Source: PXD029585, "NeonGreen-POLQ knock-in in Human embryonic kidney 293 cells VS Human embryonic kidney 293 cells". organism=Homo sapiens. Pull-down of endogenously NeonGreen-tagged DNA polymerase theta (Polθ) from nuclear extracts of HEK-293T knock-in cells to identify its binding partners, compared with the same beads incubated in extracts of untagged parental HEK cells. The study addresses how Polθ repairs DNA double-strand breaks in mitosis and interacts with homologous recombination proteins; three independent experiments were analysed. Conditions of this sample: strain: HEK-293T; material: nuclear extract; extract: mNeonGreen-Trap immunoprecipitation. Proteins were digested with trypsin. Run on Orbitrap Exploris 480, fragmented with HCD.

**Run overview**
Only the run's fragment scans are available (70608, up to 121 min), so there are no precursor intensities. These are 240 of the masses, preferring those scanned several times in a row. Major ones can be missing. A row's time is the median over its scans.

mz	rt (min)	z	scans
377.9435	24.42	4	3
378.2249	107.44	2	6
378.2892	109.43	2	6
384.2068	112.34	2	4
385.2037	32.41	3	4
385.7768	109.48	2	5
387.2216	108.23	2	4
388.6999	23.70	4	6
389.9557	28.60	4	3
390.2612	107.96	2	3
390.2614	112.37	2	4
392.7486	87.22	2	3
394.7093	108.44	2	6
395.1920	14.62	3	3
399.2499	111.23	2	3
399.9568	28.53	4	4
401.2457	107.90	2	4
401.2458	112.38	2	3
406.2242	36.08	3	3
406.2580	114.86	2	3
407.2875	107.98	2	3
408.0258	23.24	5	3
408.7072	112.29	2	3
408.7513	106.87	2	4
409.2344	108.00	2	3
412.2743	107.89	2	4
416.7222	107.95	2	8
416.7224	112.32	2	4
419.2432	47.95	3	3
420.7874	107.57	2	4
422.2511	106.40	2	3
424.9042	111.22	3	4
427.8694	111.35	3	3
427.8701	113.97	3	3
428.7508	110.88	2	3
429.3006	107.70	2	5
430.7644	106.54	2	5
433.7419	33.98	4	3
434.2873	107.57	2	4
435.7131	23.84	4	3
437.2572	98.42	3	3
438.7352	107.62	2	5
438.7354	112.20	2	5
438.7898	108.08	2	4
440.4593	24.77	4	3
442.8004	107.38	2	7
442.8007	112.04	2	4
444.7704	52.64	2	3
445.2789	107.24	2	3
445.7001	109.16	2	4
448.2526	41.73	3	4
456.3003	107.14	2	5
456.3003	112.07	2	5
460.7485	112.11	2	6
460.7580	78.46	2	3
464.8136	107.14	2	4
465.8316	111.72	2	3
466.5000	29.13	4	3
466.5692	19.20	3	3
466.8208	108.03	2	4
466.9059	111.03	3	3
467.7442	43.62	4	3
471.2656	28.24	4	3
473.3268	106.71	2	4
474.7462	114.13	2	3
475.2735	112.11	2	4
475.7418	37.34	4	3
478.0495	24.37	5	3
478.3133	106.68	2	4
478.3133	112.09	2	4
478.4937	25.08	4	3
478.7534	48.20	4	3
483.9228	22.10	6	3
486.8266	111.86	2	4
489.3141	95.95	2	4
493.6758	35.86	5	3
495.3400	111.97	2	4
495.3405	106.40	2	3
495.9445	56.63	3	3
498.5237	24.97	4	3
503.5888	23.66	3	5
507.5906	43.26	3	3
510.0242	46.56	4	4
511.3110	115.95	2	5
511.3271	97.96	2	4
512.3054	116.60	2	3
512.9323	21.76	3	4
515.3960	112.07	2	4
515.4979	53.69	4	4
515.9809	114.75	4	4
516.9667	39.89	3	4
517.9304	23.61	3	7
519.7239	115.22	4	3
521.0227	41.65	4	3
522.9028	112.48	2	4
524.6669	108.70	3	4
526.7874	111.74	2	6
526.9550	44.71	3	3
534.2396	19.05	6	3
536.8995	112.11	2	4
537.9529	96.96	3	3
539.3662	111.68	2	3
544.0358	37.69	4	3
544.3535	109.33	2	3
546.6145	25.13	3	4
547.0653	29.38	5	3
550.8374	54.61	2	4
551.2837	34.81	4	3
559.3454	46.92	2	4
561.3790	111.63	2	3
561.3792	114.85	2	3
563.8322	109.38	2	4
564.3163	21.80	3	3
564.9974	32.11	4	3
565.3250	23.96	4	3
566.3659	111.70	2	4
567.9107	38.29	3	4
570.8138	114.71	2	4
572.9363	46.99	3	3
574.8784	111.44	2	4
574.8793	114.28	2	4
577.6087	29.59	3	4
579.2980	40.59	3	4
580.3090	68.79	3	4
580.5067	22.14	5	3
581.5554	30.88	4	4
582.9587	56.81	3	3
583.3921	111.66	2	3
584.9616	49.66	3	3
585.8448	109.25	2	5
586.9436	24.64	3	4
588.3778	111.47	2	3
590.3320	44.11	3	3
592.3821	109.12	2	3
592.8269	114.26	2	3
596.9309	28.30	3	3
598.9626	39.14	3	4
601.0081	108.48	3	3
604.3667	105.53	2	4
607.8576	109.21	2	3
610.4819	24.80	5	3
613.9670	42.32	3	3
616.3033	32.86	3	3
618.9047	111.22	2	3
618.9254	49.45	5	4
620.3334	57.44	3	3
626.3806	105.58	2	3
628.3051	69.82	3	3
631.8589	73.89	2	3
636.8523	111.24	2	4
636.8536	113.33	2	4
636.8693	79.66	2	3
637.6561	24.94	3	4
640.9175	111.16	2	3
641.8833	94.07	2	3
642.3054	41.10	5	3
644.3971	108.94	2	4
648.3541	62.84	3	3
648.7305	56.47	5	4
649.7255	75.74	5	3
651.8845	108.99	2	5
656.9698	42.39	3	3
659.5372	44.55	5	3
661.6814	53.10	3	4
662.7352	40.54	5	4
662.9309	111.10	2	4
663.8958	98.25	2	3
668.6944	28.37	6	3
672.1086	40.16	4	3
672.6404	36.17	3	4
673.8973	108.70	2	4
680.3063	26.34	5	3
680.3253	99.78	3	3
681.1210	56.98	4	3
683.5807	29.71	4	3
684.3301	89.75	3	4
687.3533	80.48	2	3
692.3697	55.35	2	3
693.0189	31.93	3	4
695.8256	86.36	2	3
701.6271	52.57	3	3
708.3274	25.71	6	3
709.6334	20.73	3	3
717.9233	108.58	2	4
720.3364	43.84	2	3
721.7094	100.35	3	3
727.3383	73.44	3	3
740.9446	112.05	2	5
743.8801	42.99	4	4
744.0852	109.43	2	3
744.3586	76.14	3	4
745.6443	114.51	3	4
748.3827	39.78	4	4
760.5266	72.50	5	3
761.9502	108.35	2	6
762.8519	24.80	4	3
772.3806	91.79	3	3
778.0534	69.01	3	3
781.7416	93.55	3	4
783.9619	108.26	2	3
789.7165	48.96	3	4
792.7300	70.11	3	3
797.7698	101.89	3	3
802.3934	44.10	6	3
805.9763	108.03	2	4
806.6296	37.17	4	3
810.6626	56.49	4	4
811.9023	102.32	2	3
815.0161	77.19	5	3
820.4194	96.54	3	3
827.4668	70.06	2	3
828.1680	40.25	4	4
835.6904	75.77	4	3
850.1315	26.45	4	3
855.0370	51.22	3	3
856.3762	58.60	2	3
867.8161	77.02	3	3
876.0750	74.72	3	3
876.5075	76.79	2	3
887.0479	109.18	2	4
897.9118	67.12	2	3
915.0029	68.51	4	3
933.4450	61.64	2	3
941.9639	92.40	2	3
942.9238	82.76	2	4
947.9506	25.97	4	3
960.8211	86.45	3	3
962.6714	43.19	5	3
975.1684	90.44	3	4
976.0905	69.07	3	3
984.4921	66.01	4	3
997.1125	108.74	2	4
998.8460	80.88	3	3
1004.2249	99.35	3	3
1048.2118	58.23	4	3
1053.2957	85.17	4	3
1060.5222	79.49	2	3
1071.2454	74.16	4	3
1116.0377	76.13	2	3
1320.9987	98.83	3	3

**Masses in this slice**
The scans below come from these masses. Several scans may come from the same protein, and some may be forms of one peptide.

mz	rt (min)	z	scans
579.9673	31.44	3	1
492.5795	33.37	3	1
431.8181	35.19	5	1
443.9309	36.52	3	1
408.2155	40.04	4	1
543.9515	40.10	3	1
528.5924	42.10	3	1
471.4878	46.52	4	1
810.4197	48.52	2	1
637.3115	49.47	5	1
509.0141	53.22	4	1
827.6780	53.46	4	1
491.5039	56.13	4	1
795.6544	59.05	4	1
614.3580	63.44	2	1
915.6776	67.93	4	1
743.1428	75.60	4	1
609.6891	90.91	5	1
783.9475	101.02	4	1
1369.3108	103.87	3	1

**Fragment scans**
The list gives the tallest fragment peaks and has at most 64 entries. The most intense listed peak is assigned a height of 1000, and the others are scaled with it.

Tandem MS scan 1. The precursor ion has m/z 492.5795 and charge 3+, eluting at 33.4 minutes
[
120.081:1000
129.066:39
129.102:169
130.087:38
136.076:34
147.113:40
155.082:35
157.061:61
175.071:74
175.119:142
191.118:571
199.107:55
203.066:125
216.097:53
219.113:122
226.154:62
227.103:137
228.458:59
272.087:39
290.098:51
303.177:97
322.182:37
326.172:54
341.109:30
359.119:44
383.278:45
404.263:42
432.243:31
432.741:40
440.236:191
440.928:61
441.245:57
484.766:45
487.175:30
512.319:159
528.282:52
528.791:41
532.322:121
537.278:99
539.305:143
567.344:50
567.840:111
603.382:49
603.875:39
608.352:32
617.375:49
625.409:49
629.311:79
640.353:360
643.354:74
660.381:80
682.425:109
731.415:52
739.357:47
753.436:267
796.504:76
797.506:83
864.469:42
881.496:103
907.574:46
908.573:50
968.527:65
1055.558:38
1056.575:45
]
Suggested sequence: AFSDSSQLTVHQR
Posterior probability: 99%
Explained peaks:
| m/z | ion |
|---|---|
| 120.08 | immonium F |
| 157.06 | int(SS-H2O) |
| 175.07 | int(SS) |
| 175.12 | y1 |
| 191.12 | a2 |
| 203.07 | int(SD) |
| 216.10 | int(SQ) |
| 219.11 | b2 |
| 272.09 | int(SDS-H2O) |
| 290.10 | int(SDS) |
| 303.18 | y2 |
| 432.24 | y7-H2O^2 |
| 432.74 | y7-NH3^2 |
| 440.24 | y3 |
| 484.77 | y8^2 |
| 528.28 | y9^2 |
| 539.31 | y4 |
| 629.31 | y11^2 |
| 640.35 | y5 |
| 753.44 | y6 |
| 864.47 | y7-NH3 |
| 881.50 | y7 |
| 968.53 | y8 |
| 1055.56 | y9 |
Probable second peptide in the scan: RLLELGPKPEVAQQTRK (4+), giving y1 147.11, b3 383.28, y3 404.26, b4 512.32, y4 532.32, y5 660.38, b6 682.43, y6 731.42, b8 907.57, y9 1056.58

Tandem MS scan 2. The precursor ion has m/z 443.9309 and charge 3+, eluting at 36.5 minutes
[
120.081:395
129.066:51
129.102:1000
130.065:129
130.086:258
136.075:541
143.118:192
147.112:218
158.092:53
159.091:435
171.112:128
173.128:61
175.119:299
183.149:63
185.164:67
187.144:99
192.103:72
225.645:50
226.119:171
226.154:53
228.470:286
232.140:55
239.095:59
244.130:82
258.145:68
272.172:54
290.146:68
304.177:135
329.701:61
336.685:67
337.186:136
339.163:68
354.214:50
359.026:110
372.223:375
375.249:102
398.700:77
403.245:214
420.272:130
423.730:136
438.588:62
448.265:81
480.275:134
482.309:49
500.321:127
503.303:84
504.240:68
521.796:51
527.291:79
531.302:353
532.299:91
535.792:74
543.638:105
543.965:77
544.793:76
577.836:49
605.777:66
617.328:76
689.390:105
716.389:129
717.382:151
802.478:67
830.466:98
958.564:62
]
Suggested sequence: RFVQWLKPQK
Posterior probability: 99%
Explained peaks:
| m/z | ion |
|---|---|
| 120.08 | immonium F |
| 129.10 | y1-H2O |
| 130.09 | y1-NH3 |
| 147.11 | y1 |
| 159.09 | immonium W |
| 258.15 | y2-NH3 |
| 304.18 | b2 |
| 354.21 | y3-H2O |
| 372.22 | y3 |
| 375.25 | a3 |
| 403.25 | b3 |
| 482.31 | y4-H2O |
| 500.32 | y4 |
| 531.30 | b4 |
| 689.39 | a5 |
| 717.38 | b5 |
| 830.47 | b6 |
| 958.56 | b7 |

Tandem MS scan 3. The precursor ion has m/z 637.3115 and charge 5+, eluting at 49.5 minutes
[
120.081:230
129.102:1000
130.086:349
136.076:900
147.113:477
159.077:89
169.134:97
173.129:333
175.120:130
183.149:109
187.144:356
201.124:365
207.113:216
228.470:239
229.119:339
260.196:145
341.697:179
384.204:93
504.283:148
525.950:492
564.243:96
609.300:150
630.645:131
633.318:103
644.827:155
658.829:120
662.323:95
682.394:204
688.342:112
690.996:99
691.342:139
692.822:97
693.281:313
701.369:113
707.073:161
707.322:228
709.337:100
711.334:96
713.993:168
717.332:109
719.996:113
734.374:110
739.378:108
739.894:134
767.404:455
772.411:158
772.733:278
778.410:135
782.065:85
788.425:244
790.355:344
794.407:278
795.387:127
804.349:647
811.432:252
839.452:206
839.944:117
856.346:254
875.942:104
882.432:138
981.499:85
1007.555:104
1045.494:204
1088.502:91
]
Suggested sequence: DRYEEYKEVEEHPPLSSSPVEHEGVLK
Posterior probability: 90%
Explained peaks:
| m/z | ion |
|---|---|
| 129.10 | y1-H2O |
| 130.09 | y1-NH3 |
| 136.08 | immonium Y |
| 147.11 | y1 |
| 260.20 | y2 |
| 341.70 | y6^2 |
| 504.28 | y9^2 |
| 525.95 | y15^3 |
| 564.24 | b4 |
| 682.39 | y6 |
| 693.28 | b5 |
| 739.89 | y14^2 |
| 788.43 | y15^2 |
| 794.41 | y7-NH3 |
| 804.35 | b12^2 |
| 811.43 | y7 |
| 856.35 | b6 |
| 1007.56 | y9 |
| 1088.50 | b18^2 |

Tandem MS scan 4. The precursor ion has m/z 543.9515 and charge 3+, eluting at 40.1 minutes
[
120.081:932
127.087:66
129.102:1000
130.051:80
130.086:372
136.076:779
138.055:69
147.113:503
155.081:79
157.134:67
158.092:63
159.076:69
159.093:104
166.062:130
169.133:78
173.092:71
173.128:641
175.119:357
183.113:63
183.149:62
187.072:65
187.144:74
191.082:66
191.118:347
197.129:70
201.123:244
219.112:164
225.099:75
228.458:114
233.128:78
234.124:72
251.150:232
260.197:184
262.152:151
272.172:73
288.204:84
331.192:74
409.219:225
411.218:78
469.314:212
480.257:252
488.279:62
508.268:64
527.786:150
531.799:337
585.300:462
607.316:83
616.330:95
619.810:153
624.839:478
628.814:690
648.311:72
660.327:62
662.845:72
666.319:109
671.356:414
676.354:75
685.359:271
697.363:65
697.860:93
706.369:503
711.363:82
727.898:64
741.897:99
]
Suggested sequence: AFYWSSHLIGHRR
Posterior probability: 90%
Explained peaks:
| m/z | ion |
|---|---|
| 120.08 | immonium F |
| 136.08 | immonium Y |
| 158.09 | y1-NH3 |
| 159.09 | immonium W |
| 175.12 | y1 |
| 191.12 | a2 |
| 219.11 | b2 |
| 488.28 | y8^2 |
| 508.27 | y4-NH3 |
| 531.80 | y9^2 |
| 616.33 | y10-NH3^2 |
| 624.84 | y10^2 |
| 697.36 | y11-H2O^2 |
| 697.86 | y11-NH3^2 |
| 706.37 | y11^2 |

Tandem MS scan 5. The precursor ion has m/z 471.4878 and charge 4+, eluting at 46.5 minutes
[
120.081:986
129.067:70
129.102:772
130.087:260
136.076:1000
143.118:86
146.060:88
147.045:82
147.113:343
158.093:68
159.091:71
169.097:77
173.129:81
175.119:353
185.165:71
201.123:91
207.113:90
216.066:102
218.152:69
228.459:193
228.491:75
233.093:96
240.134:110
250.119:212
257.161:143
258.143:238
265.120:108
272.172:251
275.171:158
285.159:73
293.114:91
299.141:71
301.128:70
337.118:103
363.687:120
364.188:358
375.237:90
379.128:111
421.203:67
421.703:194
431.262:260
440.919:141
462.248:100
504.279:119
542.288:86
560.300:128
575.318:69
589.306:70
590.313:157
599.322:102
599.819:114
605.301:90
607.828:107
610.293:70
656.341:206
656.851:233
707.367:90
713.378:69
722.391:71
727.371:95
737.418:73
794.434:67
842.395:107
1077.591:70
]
Suggested sequence: NYYEVHKELFEGVQK
Posterior probability: 99%
Explained peaks:
| m/z | ion |
|---|---|
| 120.08 | immonium F |
| 129.10 | y1-H2O |
| 130.09 | y1-NH3 |
| 136.08 | immonium Y |
| 147.11 | y1 |
| 250.12 | a2 |
| 257.16 | y2-H2O |
| 258.14 | y2-NH3 |
| 265.12 | int(YE-CO) |
| 275.17 | y2 |
| 293.11 | int(YE) |
| 431.26 | y4 |
| 542.29 | y5-H2O |
| 560.30 | y5 |
| 599.32 | y10-NH3^2 |
| 599.82 | y10-NH3^2 M+1 |
| 607.83 | y10^2 |
| 707.37 | y6 |
| 713.38 | y12-NH3^2 |
| 1077.59 | y9 |

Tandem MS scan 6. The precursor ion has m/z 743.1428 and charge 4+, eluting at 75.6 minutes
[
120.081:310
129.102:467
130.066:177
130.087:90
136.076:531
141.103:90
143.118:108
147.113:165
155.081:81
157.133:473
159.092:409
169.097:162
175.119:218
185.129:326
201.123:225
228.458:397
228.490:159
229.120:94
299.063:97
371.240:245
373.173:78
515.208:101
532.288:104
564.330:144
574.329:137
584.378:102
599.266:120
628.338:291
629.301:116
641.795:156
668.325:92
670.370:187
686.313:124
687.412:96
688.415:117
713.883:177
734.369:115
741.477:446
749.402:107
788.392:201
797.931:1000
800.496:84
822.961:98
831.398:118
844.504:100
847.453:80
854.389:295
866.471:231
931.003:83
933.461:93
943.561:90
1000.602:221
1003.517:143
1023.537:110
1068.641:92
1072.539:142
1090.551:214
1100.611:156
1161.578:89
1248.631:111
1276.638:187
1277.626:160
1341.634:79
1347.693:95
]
Suggested sequence: LRFLQTEDSWVPASPDTGLDPLTVRR
Posterior probability: 90%
Explained peaks:
| m/z | ion |
|---|---|
| 120.08 | immonium F |
| 159.09 | immonium W |
| 175.12 | y1 |
| 371.24 | y6^2 |
| 532.29 | y15^3 |
| 564.33 | y10^2 |
| 599.27 | int(PDTGLD) |
| 670.37 | y12^2 |
| 713.88 | y13^2 |
| 741.48 | y6 |
| 749.40 | y14^2 |
| 797.93 | y15^2 |
| 847.45 | y16^2 |
| 1003.52 | b8 |
| 1072.54 | b9-H2O |
| 1090.55 | b9 |
| 1248.63 | a10 |
| 1276.64 | b10 |

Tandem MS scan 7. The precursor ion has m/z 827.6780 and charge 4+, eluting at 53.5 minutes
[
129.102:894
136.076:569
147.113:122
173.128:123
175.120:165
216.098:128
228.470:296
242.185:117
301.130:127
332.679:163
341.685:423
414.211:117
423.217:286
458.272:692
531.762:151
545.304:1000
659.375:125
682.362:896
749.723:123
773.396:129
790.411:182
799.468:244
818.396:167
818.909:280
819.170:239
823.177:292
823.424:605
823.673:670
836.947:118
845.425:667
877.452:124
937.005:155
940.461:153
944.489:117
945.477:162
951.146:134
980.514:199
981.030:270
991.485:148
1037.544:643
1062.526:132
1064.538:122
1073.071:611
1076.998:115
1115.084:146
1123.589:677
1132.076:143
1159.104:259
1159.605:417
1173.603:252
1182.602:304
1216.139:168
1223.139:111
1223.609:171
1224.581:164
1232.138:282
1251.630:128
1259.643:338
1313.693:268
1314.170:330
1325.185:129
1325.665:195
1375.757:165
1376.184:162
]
Suggested sequence: KLNTTTMSNATANSSIRPIFGGTVYHSPVSR
Posterior probability: 99%
Explained peaks:
| m/z | ion |
|---|---|
| 136.08 | immonium Y |
| 175.12 | y1 |
| 216.10 | int(NT) |
| 242.19 | b2 |
| 301.13 | int(YH) |
| 332.68 | y6-H2O^2 |
| 341.69 | y6^2 |
| 414.21 | y7-H2O^2 |
| 423.22 | y7^2 |
| 458.27 | y4 |
| 531.76 | b10^2 |
| 545.30 | y5 |
| 659.38 | b6 |
| 682.36 | y6 |
| 773.40 | b7-NH3 |
| 790.41 | b7 |
| 818.40 | b16^2 |
| 823.18 | parent-H2O^4 |
| 823.42 | parent-NH3^4 |
| 823.67 | parent-NH3^4 M+1 |
| 836.95 | y15^2 |
| 845.43 | y7 |
| 877.45 | b8 |
| 937.01 | y17^2 |
| 944.49 | y8 |
| 951.15 | y27^3 |
| 980.51 | y18^2 |
| 991.49 | b9 |
| 1037.54 | y19^2 |
| 1062.53 | b10 |
| 1064.54 | y20-NH3^2 |
| 1073.07 | y20^2 |
| 1115.08 | y21-NH3^2 |
| 1123.59 | y21^2 |
| 1132.08 | b22^2 |
| 1159.10 | y22^2 |
| 1159.61 | y22^2 M+1 |
| 1173.60 | b23-H2O^2 |
| 1182.60 | b23^2 |
| 1216.14 | y23^2 |
| 1223.14 | b24-H2O^2 |
| 1223.61 | b24-NH3^2 |
| 1232.14 | b24^2 |
| 1259.64 | y24^2 |

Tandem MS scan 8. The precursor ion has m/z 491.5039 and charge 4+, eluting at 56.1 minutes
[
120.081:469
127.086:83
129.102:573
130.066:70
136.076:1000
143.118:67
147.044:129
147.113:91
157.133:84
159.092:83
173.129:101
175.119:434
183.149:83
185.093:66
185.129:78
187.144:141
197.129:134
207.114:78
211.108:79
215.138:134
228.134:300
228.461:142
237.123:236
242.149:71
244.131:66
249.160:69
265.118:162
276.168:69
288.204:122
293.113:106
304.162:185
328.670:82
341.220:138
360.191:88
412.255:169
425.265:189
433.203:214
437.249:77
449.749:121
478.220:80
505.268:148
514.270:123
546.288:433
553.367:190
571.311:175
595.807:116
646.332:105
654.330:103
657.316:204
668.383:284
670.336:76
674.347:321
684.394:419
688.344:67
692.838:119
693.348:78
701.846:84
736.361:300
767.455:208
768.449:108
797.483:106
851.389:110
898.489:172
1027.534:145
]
Suggested sequence: VQLAMQTYEMVDKHIR at M+1
Posterior probability: 99%
Explained peaks:
| m/z | ion |
|---|---|
| 136.08 | immonium Y |
| 175.12 | y1 |
| 211.11 | b2-NH3 |
| 228.13 | b2 |
| 288.20 | y2 |
| 341.22 | b3 |
| 412.26 | b4 |
| 425.27 | y3 |
| 449.75 | y7^2 |
| 505.27 | y8-H2O^2 |
| 514.27 | y8^2 |
| 553.37 | y4 |
| 595.81 | y9^2 |
| 646.33 | y10^2 |
| 654.33 | b6-NH3 |
| 668.38 | y5 |
| 701.85 | y11-NH3^2 |
| 767.46 | y6 |
| 898.49 | y7 |
| 1027.53 | y8 |

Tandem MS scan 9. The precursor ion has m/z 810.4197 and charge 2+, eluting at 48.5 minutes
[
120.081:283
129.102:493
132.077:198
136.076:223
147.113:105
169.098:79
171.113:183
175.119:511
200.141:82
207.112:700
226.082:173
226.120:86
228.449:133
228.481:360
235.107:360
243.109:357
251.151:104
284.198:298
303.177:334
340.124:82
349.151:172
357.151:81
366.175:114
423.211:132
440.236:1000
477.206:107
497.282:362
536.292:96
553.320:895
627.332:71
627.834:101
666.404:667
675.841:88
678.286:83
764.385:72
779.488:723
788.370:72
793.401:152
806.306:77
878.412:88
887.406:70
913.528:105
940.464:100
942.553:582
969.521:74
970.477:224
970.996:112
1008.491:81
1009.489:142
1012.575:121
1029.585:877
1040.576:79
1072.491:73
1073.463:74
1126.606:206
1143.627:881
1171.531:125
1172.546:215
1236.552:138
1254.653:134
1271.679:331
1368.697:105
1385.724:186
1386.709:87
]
Suggested sequence: SFNQNSYLIIHQR
Posterior probability: 99%
Explained peaks:
| m/z | ion |
|---|---|
| 120.08 | immonium F |
| 136.08 | immonium Y |
| 175.12 | y1 |
| 207.11 | a2 |
| 235.11 | b2 |
| 243.11 | int(NQ) |
| 251.15 | int(IH) |
| 303.18 | y2 |
| 349.15 | b3 |
| 357.15 | int(NQN) |
| 423.21 | y3-NH3 |
| 440.24 | y3 |
| 477.21 | b4 |
| 536.29 | y4-NH3 |
| 553.32 | y4 |
| 627.83 | y10-NH3^2 |
| 666.40 | y5 |
| 678.29 | b6 |
| 779.49 | y6 |
| 942.55 | y7 |
| 1029.59 | y8 |
| 1126.61 | y9-NH3 |
| 1143.63 | y9 |
| 1254.65 | y10-NH3 |
| 1271.68 | y10 |
| 1368.70 | y11-NH3 |
| 1385.72 | y11 |

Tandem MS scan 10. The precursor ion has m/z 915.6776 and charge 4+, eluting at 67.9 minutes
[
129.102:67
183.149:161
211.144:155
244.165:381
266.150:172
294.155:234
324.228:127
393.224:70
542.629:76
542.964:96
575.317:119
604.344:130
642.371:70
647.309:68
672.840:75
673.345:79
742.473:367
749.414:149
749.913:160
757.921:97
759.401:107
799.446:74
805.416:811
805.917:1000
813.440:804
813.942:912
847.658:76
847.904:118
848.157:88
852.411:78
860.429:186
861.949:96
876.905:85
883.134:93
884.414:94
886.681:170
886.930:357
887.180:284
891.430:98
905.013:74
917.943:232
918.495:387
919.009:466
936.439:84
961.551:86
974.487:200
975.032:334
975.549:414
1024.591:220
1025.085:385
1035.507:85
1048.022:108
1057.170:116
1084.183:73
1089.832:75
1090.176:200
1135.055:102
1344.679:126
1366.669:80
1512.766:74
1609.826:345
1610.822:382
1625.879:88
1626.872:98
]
Suggested sequence: no confident match

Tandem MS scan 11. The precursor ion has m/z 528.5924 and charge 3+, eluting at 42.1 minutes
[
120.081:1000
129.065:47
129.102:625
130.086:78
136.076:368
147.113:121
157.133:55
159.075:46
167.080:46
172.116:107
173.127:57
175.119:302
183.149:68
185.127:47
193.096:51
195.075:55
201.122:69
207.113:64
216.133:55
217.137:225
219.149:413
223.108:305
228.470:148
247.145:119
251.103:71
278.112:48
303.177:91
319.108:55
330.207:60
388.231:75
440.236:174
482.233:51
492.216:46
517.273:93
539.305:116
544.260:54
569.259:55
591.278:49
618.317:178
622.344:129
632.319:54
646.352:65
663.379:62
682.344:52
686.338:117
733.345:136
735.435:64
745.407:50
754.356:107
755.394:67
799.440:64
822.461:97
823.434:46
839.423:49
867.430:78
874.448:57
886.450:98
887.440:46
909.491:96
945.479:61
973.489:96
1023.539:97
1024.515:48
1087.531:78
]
Suggested sequence: VFSYNSSLM[Oxidation]VHQR
Posterior probability: 99%
Explained peaks:
| m/z | ion |
|---|---|
| 120.08 | immonium F |
| 136.08 | immonium Y |
| 173.13 | int(SL-CO) |
| 175.12 | y1 |
| 201.12 | int(SL) |
| 219.15 | a2 |
| 223.11 | int(SY-CO) |
| 247.15 | b2 |
| 251.10 | int(SY) |
| 278.11 | int(YN) |
| 303.18 | y2 |
| 440.24 | y3 |
| 539.31 | y4 |
| 622.34 | y5-CH4SO |
| 686.34 | y5 |
| 822.46 | y7-CH4SO |
| 886.45 | y7 |
| 909.49 | y8-CH4SO |
| 973.49 | y8 |
| 1023.54 | y9-CH4SO |
| 1087.53 | y9 |
Probable second peptide in the scan: SKPLFHHFTTAIDTENVR (4+), giving b2 216.13, y3 388.23, y4 517.27, y5 618.32, y6 733.35

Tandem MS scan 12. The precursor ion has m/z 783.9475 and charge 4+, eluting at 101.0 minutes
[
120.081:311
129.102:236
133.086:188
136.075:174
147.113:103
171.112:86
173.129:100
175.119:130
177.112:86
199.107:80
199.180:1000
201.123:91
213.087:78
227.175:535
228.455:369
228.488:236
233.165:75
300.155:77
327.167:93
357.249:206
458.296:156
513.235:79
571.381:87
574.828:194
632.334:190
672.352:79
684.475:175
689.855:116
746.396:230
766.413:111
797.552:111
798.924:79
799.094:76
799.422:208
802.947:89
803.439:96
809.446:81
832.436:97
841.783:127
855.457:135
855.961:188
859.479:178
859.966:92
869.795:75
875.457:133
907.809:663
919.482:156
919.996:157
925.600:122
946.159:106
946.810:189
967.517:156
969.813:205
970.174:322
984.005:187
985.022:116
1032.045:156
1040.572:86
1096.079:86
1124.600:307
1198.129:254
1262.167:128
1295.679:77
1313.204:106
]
Suggested sequence: SLEKDVLEGGNLRNALQELQQIIITPIK
Posterior probability: 99%
Explained peaks:
| m/z | ion |
|---|---|
| 129.10 | y1-H2O |
| 147.11 | y1 |
| 173.13 | a2 |
| 201.12 | b2 |
| 357.25 | y3 |
| 458.30 | y4 |
| 571.38 | y5 |
| 672.35 | b6 |
| 684.48 | y6 |
| 797.55 | y7 |
| 798.92 | b15^2 |
| 855.46 | b16^2 |
| 855.96 | b16^2 M+1 |
| 919.48 | b17^2 |
| 925.60 | y8 |
| 984.01 | b18^2 |
| 1032.05 | b19-NH3^2 |
| 1040.57 | b19^2 |
| 1096.08 | b20-NH3^2 |

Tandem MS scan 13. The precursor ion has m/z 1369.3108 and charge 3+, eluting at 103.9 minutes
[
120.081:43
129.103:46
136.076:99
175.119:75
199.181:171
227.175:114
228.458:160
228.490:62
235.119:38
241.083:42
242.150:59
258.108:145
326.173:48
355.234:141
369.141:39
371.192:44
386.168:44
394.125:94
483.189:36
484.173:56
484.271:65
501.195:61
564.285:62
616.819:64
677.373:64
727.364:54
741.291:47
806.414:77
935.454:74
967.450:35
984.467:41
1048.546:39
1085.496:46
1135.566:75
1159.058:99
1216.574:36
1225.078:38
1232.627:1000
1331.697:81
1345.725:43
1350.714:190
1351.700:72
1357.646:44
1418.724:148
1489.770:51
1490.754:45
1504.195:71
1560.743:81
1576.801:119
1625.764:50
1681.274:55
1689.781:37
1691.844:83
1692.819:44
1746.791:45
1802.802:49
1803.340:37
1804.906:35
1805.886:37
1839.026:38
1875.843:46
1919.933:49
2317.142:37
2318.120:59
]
Suggested sequence: LLQEQDQELCEILCMPHYDIDSASVPSLEELNQFR
Posterior probability: 99%
Explained peaks:
| m/z | ion |
|---|---|
| 120.08 | immonium F |
| 136.08 | immonium Y |
| 175.12 | y1 |
| 199.18 | a2 |
| 227.18 | b2 |
| 235.12 | int(PH) |
| 242.15 | int(LQ) |
| 258.11 | int(QE) |
| 355.23 | b3 |
| 371.19 | int(LQE) |
| 386.17 | int(QEQ) |
| 484.27 | b4 |
| 501.20 | int(QEQD) |
| 564.29 | y4 |
| 616.82 | y10^2 |
| 677.37 | y5 |
| 727.36 | b6 |
| 806.41 | y6 |
| 935.45 | y7 |
| 967.45 | b8-NH3 |
| 984.47 | b8 |
| 1048.55 | y8 |
| 1085.50 | b18-NH3^2 |
| 1135.57 | y9 |
| 1159.06 | y20^2 |
| 1232.63 | y10 |
| 1331.70 | y11 |
| 1418.72 | y12 |
| 1489.77 | y13 |
| 1576.80 | y14 |
| 1681.27 | y29-H2O^2 |
| 1691.84 | y15 |
| 1802.80 | y31-H2O^2 |
| 1803.34 | y31-NH3^2 |
| 1804.91 | y16 |
| 1919.93 | y17 |

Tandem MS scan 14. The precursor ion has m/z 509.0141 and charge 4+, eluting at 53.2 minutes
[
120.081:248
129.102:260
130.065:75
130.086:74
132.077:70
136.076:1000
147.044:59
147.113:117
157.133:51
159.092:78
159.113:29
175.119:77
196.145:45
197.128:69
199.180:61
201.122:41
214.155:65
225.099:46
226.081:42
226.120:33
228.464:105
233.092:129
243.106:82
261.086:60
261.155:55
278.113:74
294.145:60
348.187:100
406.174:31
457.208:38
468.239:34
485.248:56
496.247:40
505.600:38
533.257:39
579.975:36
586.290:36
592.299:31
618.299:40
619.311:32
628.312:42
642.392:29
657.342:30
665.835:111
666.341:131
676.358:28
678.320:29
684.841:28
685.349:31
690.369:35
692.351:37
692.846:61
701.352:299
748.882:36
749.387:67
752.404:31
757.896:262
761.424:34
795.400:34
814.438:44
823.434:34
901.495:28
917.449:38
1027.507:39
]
Suggested sequence: YNQILAFRPTGWTHSNK
Posterior probability: 99%
Explained peaks:
| m/z | ion |
|---|---|
| 120.08 | immonium F |
| 129.10 | y1-H2O |
| 130.09 | y1-NH3 |
| 136.08 | immonium Y |
| 147.11 | y1 |
| 159.09 | immonium W |
| 225.10 | int(HS) |
| 243.11 | int(NQ) |
| 261.09 | b2-NH3 |
| 261.16 | y2 |
| 278.11 | b2 |
| 348.19 | y3 |
| 406.17 | b3 |
| 457.21 | y8-NH3^2 |
| 485.25 | y4 |
| 505.60 | y13^3 |
| 586.29 | y5 |
| 592.30 | y10^2 |
| 665.84 | y11^2 |
| 666.34 | y11^2 M+1 |
| 692.35 | y12-H2O^2 |
| 692.85 | y12-NH3^2 |
| 701.35 | y12^2 |
| 749.39 | y13-NH3^2 |
| 757.90 | y13^2 |
| 814.44 | y14^2 |

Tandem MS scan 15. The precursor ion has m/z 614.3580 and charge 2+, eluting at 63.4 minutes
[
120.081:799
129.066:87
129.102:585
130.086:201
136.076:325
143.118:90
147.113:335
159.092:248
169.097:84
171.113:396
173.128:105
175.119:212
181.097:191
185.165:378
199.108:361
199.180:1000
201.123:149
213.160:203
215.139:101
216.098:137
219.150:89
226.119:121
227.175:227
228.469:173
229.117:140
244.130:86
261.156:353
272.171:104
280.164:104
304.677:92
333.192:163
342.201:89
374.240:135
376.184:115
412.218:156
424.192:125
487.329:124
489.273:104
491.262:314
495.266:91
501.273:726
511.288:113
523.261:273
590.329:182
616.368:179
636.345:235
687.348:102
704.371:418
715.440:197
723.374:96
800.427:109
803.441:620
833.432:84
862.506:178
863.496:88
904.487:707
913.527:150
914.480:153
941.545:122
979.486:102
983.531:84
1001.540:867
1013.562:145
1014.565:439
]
Suggested sequence: IIPTVNVGTWK
Posterior probability: 99%
Explained peaks:
| m/z | ion |
|---|---|
| 129.10 | y1-H2O |
| 130.09 | y1-NH3 |
| 147.11 | y1 |
| 159.09 | immonium W |
| 171.11 | int(PT-CO) |
| 173.13 | int(TV-CO) |
| 181.10 | int(PT-H2O) |
| 199.11 | int(PT) |
| 199.18 | a2 |
| 201.12 | int(TV) |
| 227.18 | b2 |
| 333.19 | y2 |
| 412.22 | int(PTVN) |
| 491.26 | y4 |
| 501.27 | y9^2 |
| 511.29 | int(PTVNV) |
| 590.33 | y5 |
| 687.35 | y6-NH3 |
| 704.37 | y6 |
| 803.44 | y7 |
| 904.49 | y8 |
| 983.53 | y9-H2O |
| 1001.54 | y9 |
Probable second peptide in the scan: TQHGVLSQQFVELINK (3+), giving y2 261.16, y3 374.24, b4 424.19, b5 523.26, y5 616.37, b6 636.35, y6 715.44, b7 723.37, y7 862.51

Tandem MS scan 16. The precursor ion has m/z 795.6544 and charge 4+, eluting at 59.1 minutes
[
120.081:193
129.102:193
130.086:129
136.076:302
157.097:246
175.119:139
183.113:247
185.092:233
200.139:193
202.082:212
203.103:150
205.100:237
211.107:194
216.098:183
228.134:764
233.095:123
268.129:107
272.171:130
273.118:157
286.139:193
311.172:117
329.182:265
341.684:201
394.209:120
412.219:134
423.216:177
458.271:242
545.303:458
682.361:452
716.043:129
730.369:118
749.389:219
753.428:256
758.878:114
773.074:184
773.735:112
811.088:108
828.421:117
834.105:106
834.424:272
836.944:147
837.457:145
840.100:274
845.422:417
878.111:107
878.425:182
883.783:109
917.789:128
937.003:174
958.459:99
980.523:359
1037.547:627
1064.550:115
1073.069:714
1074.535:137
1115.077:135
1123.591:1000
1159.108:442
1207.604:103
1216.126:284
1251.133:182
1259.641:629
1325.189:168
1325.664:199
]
Against scan 7, the neutral mass is about 128.09 Da lighter. The peaks in common include scan 7's y17^2, y18^2, y19^2, y20^2, y21^2, y22^2, y23^2 and y24^2.
Suggested sequence: LNTTTMSNATANSSIRPIFGGTVYHSPVSR
Posterior probability: 99%
Explained peaks:
| m/z | ion |
|---|---|
| 120.08 | immonium F |
| 136.08 | immonium Y |
| 157.10 | int(SP-CO) |
| 175.12 | y1 |
| 185.09 | int(SP) |
| 200.14 | a2 |
| 202.08 | int(SN) |
| 203.10 | int(TT) |
| 205.10 | int(TM-CO) |
| 211.11 | b2-NH3 |
| 216.10 | int(NT) |
| 228.13 | b2 |
| 233.10 | int(TM) |
| 273.12 | int(SNA) |
| 311.17 | b3-H2O |
| 329.18 | b3 |
| 341.68 | y6^2 |
| 412.22 | b4-H2O |
| 423.22 | y7^2 |
| 458.27 | y4 |
| 545.30 | y5 |
| 682.36 | y6 |
| 749.39 | y21^3 |
| 773.07 | y22^3 |
| 811.09 | y23^3 |
| 836.94 | y15^2 |
| 840.10 | y24^3 |
| 845.42 | y7 |
| 883.78 | y25^3 |
| 937.00 | y17^2 |
| 980.52 | y18^2 |
| 1037.55 | y19^2 |
| 1064.55 | y20-NH3^2 |
| 1073.07 | y20^2 |
| 1115.08 | y21-NH3^2 |
| 1123.59 | y21^2 |
| 1159.11 | y22^2 |
| 1207.60 | y23-NH3^2 |
| 1216.13 | y23^2 |
| 1251.13 | y24-NH3^2 |
| 1259.64 | y24^2 |

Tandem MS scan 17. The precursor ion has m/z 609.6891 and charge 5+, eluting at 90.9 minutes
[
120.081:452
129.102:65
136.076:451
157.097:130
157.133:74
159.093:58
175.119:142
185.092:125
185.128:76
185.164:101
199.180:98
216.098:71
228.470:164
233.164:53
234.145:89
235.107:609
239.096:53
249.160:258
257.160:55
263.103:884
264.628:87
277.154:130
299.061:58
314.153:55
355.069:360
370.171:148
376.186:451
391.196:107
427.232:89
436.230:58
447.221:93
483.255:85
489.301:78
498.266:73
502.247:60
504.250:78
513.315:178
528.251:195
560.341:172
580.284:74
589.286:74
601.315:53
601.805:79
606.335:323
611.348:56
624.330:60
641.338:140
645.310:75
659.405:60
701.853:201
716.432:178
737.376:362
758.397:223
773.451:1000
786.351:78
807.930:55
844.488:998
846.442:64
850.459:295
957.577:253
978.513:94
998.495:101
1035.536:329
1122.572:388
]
Suggested sequence: SQNRNGEFELMHVDEFIDELLHSER
Posterior probability: 90%
Explained peaks:
| m/z | ion |
|---|---|
| 120.08 | immonium F |
| 175.12 | y1 |
| 216.10 | b2 |
| 235.11 | b4-NH3^2 |
| 264.63 | y4^2 |
| 391.20 | y3 |
| 528.25 | y4 |
| 580.28 | y14^3 |
| 641.34 | y5 |
| 786.35 | b7 |
| 998.50 | y8 |
Probable second peptide in the scan: DFLAGGVAAAISK (2+), giving y2 234.15, b2 263.10, b3 376.19, b4 447.22, y5 489.30, b5 504.25, y6 560.34, y8 716.43, y9 773.45, y10 844.49, y11 957.58

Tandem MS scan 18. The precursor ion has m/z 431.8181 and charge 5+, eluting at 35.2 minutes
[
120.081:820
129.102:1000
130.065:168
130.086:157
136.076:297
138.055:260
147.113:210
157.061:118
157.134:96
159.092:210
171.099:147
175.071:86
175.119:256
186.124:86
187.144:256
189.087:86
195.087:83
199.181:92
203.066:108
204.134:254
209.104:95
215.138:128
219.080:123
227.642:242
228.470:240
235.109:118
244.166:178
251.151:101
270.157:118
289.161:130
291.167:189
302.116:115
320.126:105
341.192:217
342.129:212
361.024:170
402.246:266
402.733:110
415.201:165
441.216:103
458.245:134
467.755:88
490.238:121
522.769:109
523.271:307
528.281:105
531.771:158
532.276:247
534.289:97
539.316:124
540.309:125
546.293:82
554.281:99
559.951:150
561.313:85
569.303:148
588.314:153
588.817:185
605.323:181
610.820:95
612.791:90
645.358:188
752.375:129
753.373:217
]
Suggested sequence: KSDFPLRQNHDTFDLHGK
Posterior probability: 90%
Explained peaks:
| m/z | ion |
|---|---|
| 120.08 | immonium F |
| 129.10 | y1-H2O |
| 130.09 | y1-NH3 |
| 147.11 | y1 |
| 171.10 | y3^2 |
| 186.12 | y2-H2O |
| 204.13 | y2 |
| 227.64 | y4^2 |
| 341.19 | y3 |
| 559.95 | y14^3 |
| 569.30 | y5 |
Probable second peptide in the scan: AM[Oxidation]TILLEEAKAKDSGK (4+), giving b2 219.08, y3 291.17, b3 320.13, y5 534.29, b5 546.29, y6 605.32

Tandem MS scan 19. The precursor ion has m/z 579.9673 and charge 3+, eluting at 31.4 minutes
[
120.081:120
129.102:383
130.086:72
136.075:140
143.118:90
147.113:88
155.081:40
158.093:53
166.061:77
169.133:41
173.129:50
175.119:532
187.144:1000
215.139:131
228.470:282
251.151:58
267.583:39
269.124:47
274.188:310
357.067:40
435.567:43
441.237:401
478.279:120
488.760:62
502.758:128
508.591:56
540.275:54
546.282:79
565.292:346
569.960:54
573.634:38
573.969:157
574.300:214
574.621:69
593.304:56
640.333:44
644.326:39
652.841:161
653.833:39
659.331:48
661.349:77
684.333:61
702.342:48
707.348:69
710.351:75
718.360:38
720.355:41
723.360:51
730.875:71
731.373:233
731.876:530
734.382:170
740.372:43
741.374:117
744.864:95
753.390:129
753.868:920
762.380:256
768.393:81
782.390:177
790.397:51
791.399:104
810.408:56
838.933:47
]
Suggested sequence: TISDSTSRRPSVFER
Posterior probability: 90%
Explained peaks:
| m/z | ion |
|---|---|
| 120.08 | immonium F |
| 158.09 | y1-NH3 |
| 175.12 | y1 |
| 187.14 | a2 |
| 215.14 | b2 |
| 502.76 | b9^2 |
| 508.59 | y13^3 |
| 546.28 | y14^3 |
| 652.84 | y11-NH3^2 |
| 661.35 | y11^2 |
| 710.35 | y12-NH3^2 |
| 734.38 | y6 |
| 753.87 | y13-NH3^2 |
| 762.38 | y13^2 |
| 782.39 | b14^2 |
| 810.41 | y14-NH3^2 |

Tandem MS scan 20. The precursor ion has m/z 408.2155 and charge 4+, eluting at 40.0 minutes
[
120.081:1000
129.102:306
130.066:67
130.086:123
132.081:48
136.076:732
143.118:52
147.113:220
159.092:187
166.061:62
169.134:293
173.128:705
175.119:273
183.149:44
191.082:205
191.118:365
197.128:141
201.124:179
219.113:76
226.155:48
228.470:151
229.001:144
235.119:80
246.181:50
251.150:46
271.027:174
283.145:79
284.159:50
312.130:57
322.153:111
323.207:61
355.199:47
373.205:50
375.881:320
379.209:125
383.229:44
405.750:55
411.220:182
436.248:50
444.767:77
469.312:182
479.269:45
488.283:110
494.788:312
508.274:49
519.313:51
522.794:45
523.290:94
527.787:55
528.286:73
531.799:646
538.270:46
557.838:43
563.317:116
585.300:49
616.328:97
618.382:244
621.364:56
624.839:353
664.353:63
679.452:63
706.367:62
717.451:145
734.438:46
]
Same neutral mass as scan 4, at another charge and at about the same time. Shared peaks include that scan's b2, y1, y8^2, y9^2, y10^2 and y11^2.
Suggested sequence: AFYWSSHLIGHRR
Posterior probability: 99%
Explained peaks:
| m/z | ion |
|---|---|
| 120.08 | immonium F |
| 136.08 | immonium Y |
| 159.09 | immonium W |
| 175.12 | y1 |
| 191.12 | a2 |
| 219.11 | b2 |
| 251.15 | int(HL) |
| 312.13 | int(SSH) |
| 444.77 | y7^2 |
| 488.28 | y8^2 |
| 508.27 | y4-NH3 |
| 522.79 | y9-H2O^2 |
| 523.29 | y9-NH3^2 |
| 531.80 | y9^2 |
| 616.33 | y10-NH3^2 |
| 624.84 | y10^2 |
| 706.37 | y11^2 |
| 734.44 | y6-NH3 |

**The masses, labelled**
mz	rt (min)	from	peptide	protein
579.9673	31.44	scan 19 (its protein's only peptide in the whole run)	TISDSTSRRPSVFER	ZC3H13 (rests on one peptide)
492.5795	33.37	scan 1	AFSDSSQLTVHQR	ZNF852
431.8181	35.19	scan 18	KSDFPLRQNHDTFDLHGK	ZNF613
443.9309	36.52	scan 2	RFVQWLKPQK	DCLRE1A
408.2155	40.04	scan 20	AFYWSSHLIGHRR	ZNF852
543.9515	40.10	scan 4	AFYWSSHLIGHRR	ZNF852
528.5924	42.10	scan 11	VFSYNSSLM[Oxidation]VHQR	ZNF852
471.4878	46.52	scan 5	NYYEVHKELFEGVQK	PRC1
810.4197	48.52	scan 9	SFNQNSYLIIHQR	ZNF852
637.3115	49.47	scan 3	DRYEEYKEVEEHPPLSSSPVEHEGVLK	ZNF852
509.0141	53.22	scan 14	YNQILAFRPTGWTHSNK	DCLRE1A
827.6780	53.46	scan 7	KLNTTTMSNATANSSIRPIFGGTVYHSPVSR	PRC1
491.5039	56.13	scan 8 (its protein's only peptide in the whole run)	VQLAMQTYEMVDKHIR at M+1	ING5 (or a close relative) (rests on one peptide)
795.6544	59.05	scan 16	LNTTTMSNATANSSIRPIFGGTVYHSPVSR	PRC1
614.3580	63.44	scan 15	IIPTVNVGTWK	DCLRE1A
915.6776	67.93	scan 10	unknown	-
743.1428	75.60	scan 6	LRFLQTEDSWVPASPDTGLDPLTVRR	RPP25L
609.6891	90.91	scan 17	SQNRNGEFELMHVDEFIDELLHSER	PRPF38A
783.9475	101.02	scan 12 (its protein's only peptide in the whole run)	SLEKDVLEGGNLRNALQELQQIIITPIK	SAMD4B (rests on one peptide)
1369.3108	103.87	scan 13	LLQEQDQELCEILCMPHYDIDSASVPSLEELNQFR	PRC1

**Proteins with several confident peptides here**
- Scans 1, 3, 4, 9, 11 and 20: 5 peptides of Zinc finger protein 852 (ZNF852, Q6ZMS4). These scans cover residues 128-154, 167-179, 419-431, 447-459 and 475-487 of its 543 residues.
- Scans 2, 14 and 15: 3 peptides of DNA cross-link repair 1A protein (DCLRE1A, Q6PJP8). These scans cover residues 953-969 and 1002-1022 of its 1040 residues.
- Scans 5, 7, 13 and 16: 4 peptides of Protein regulator of cytokinesis 1 (PRC1, O43663). These scans cover residues 123-157, 343-357 and 487-517 of its 620 residues.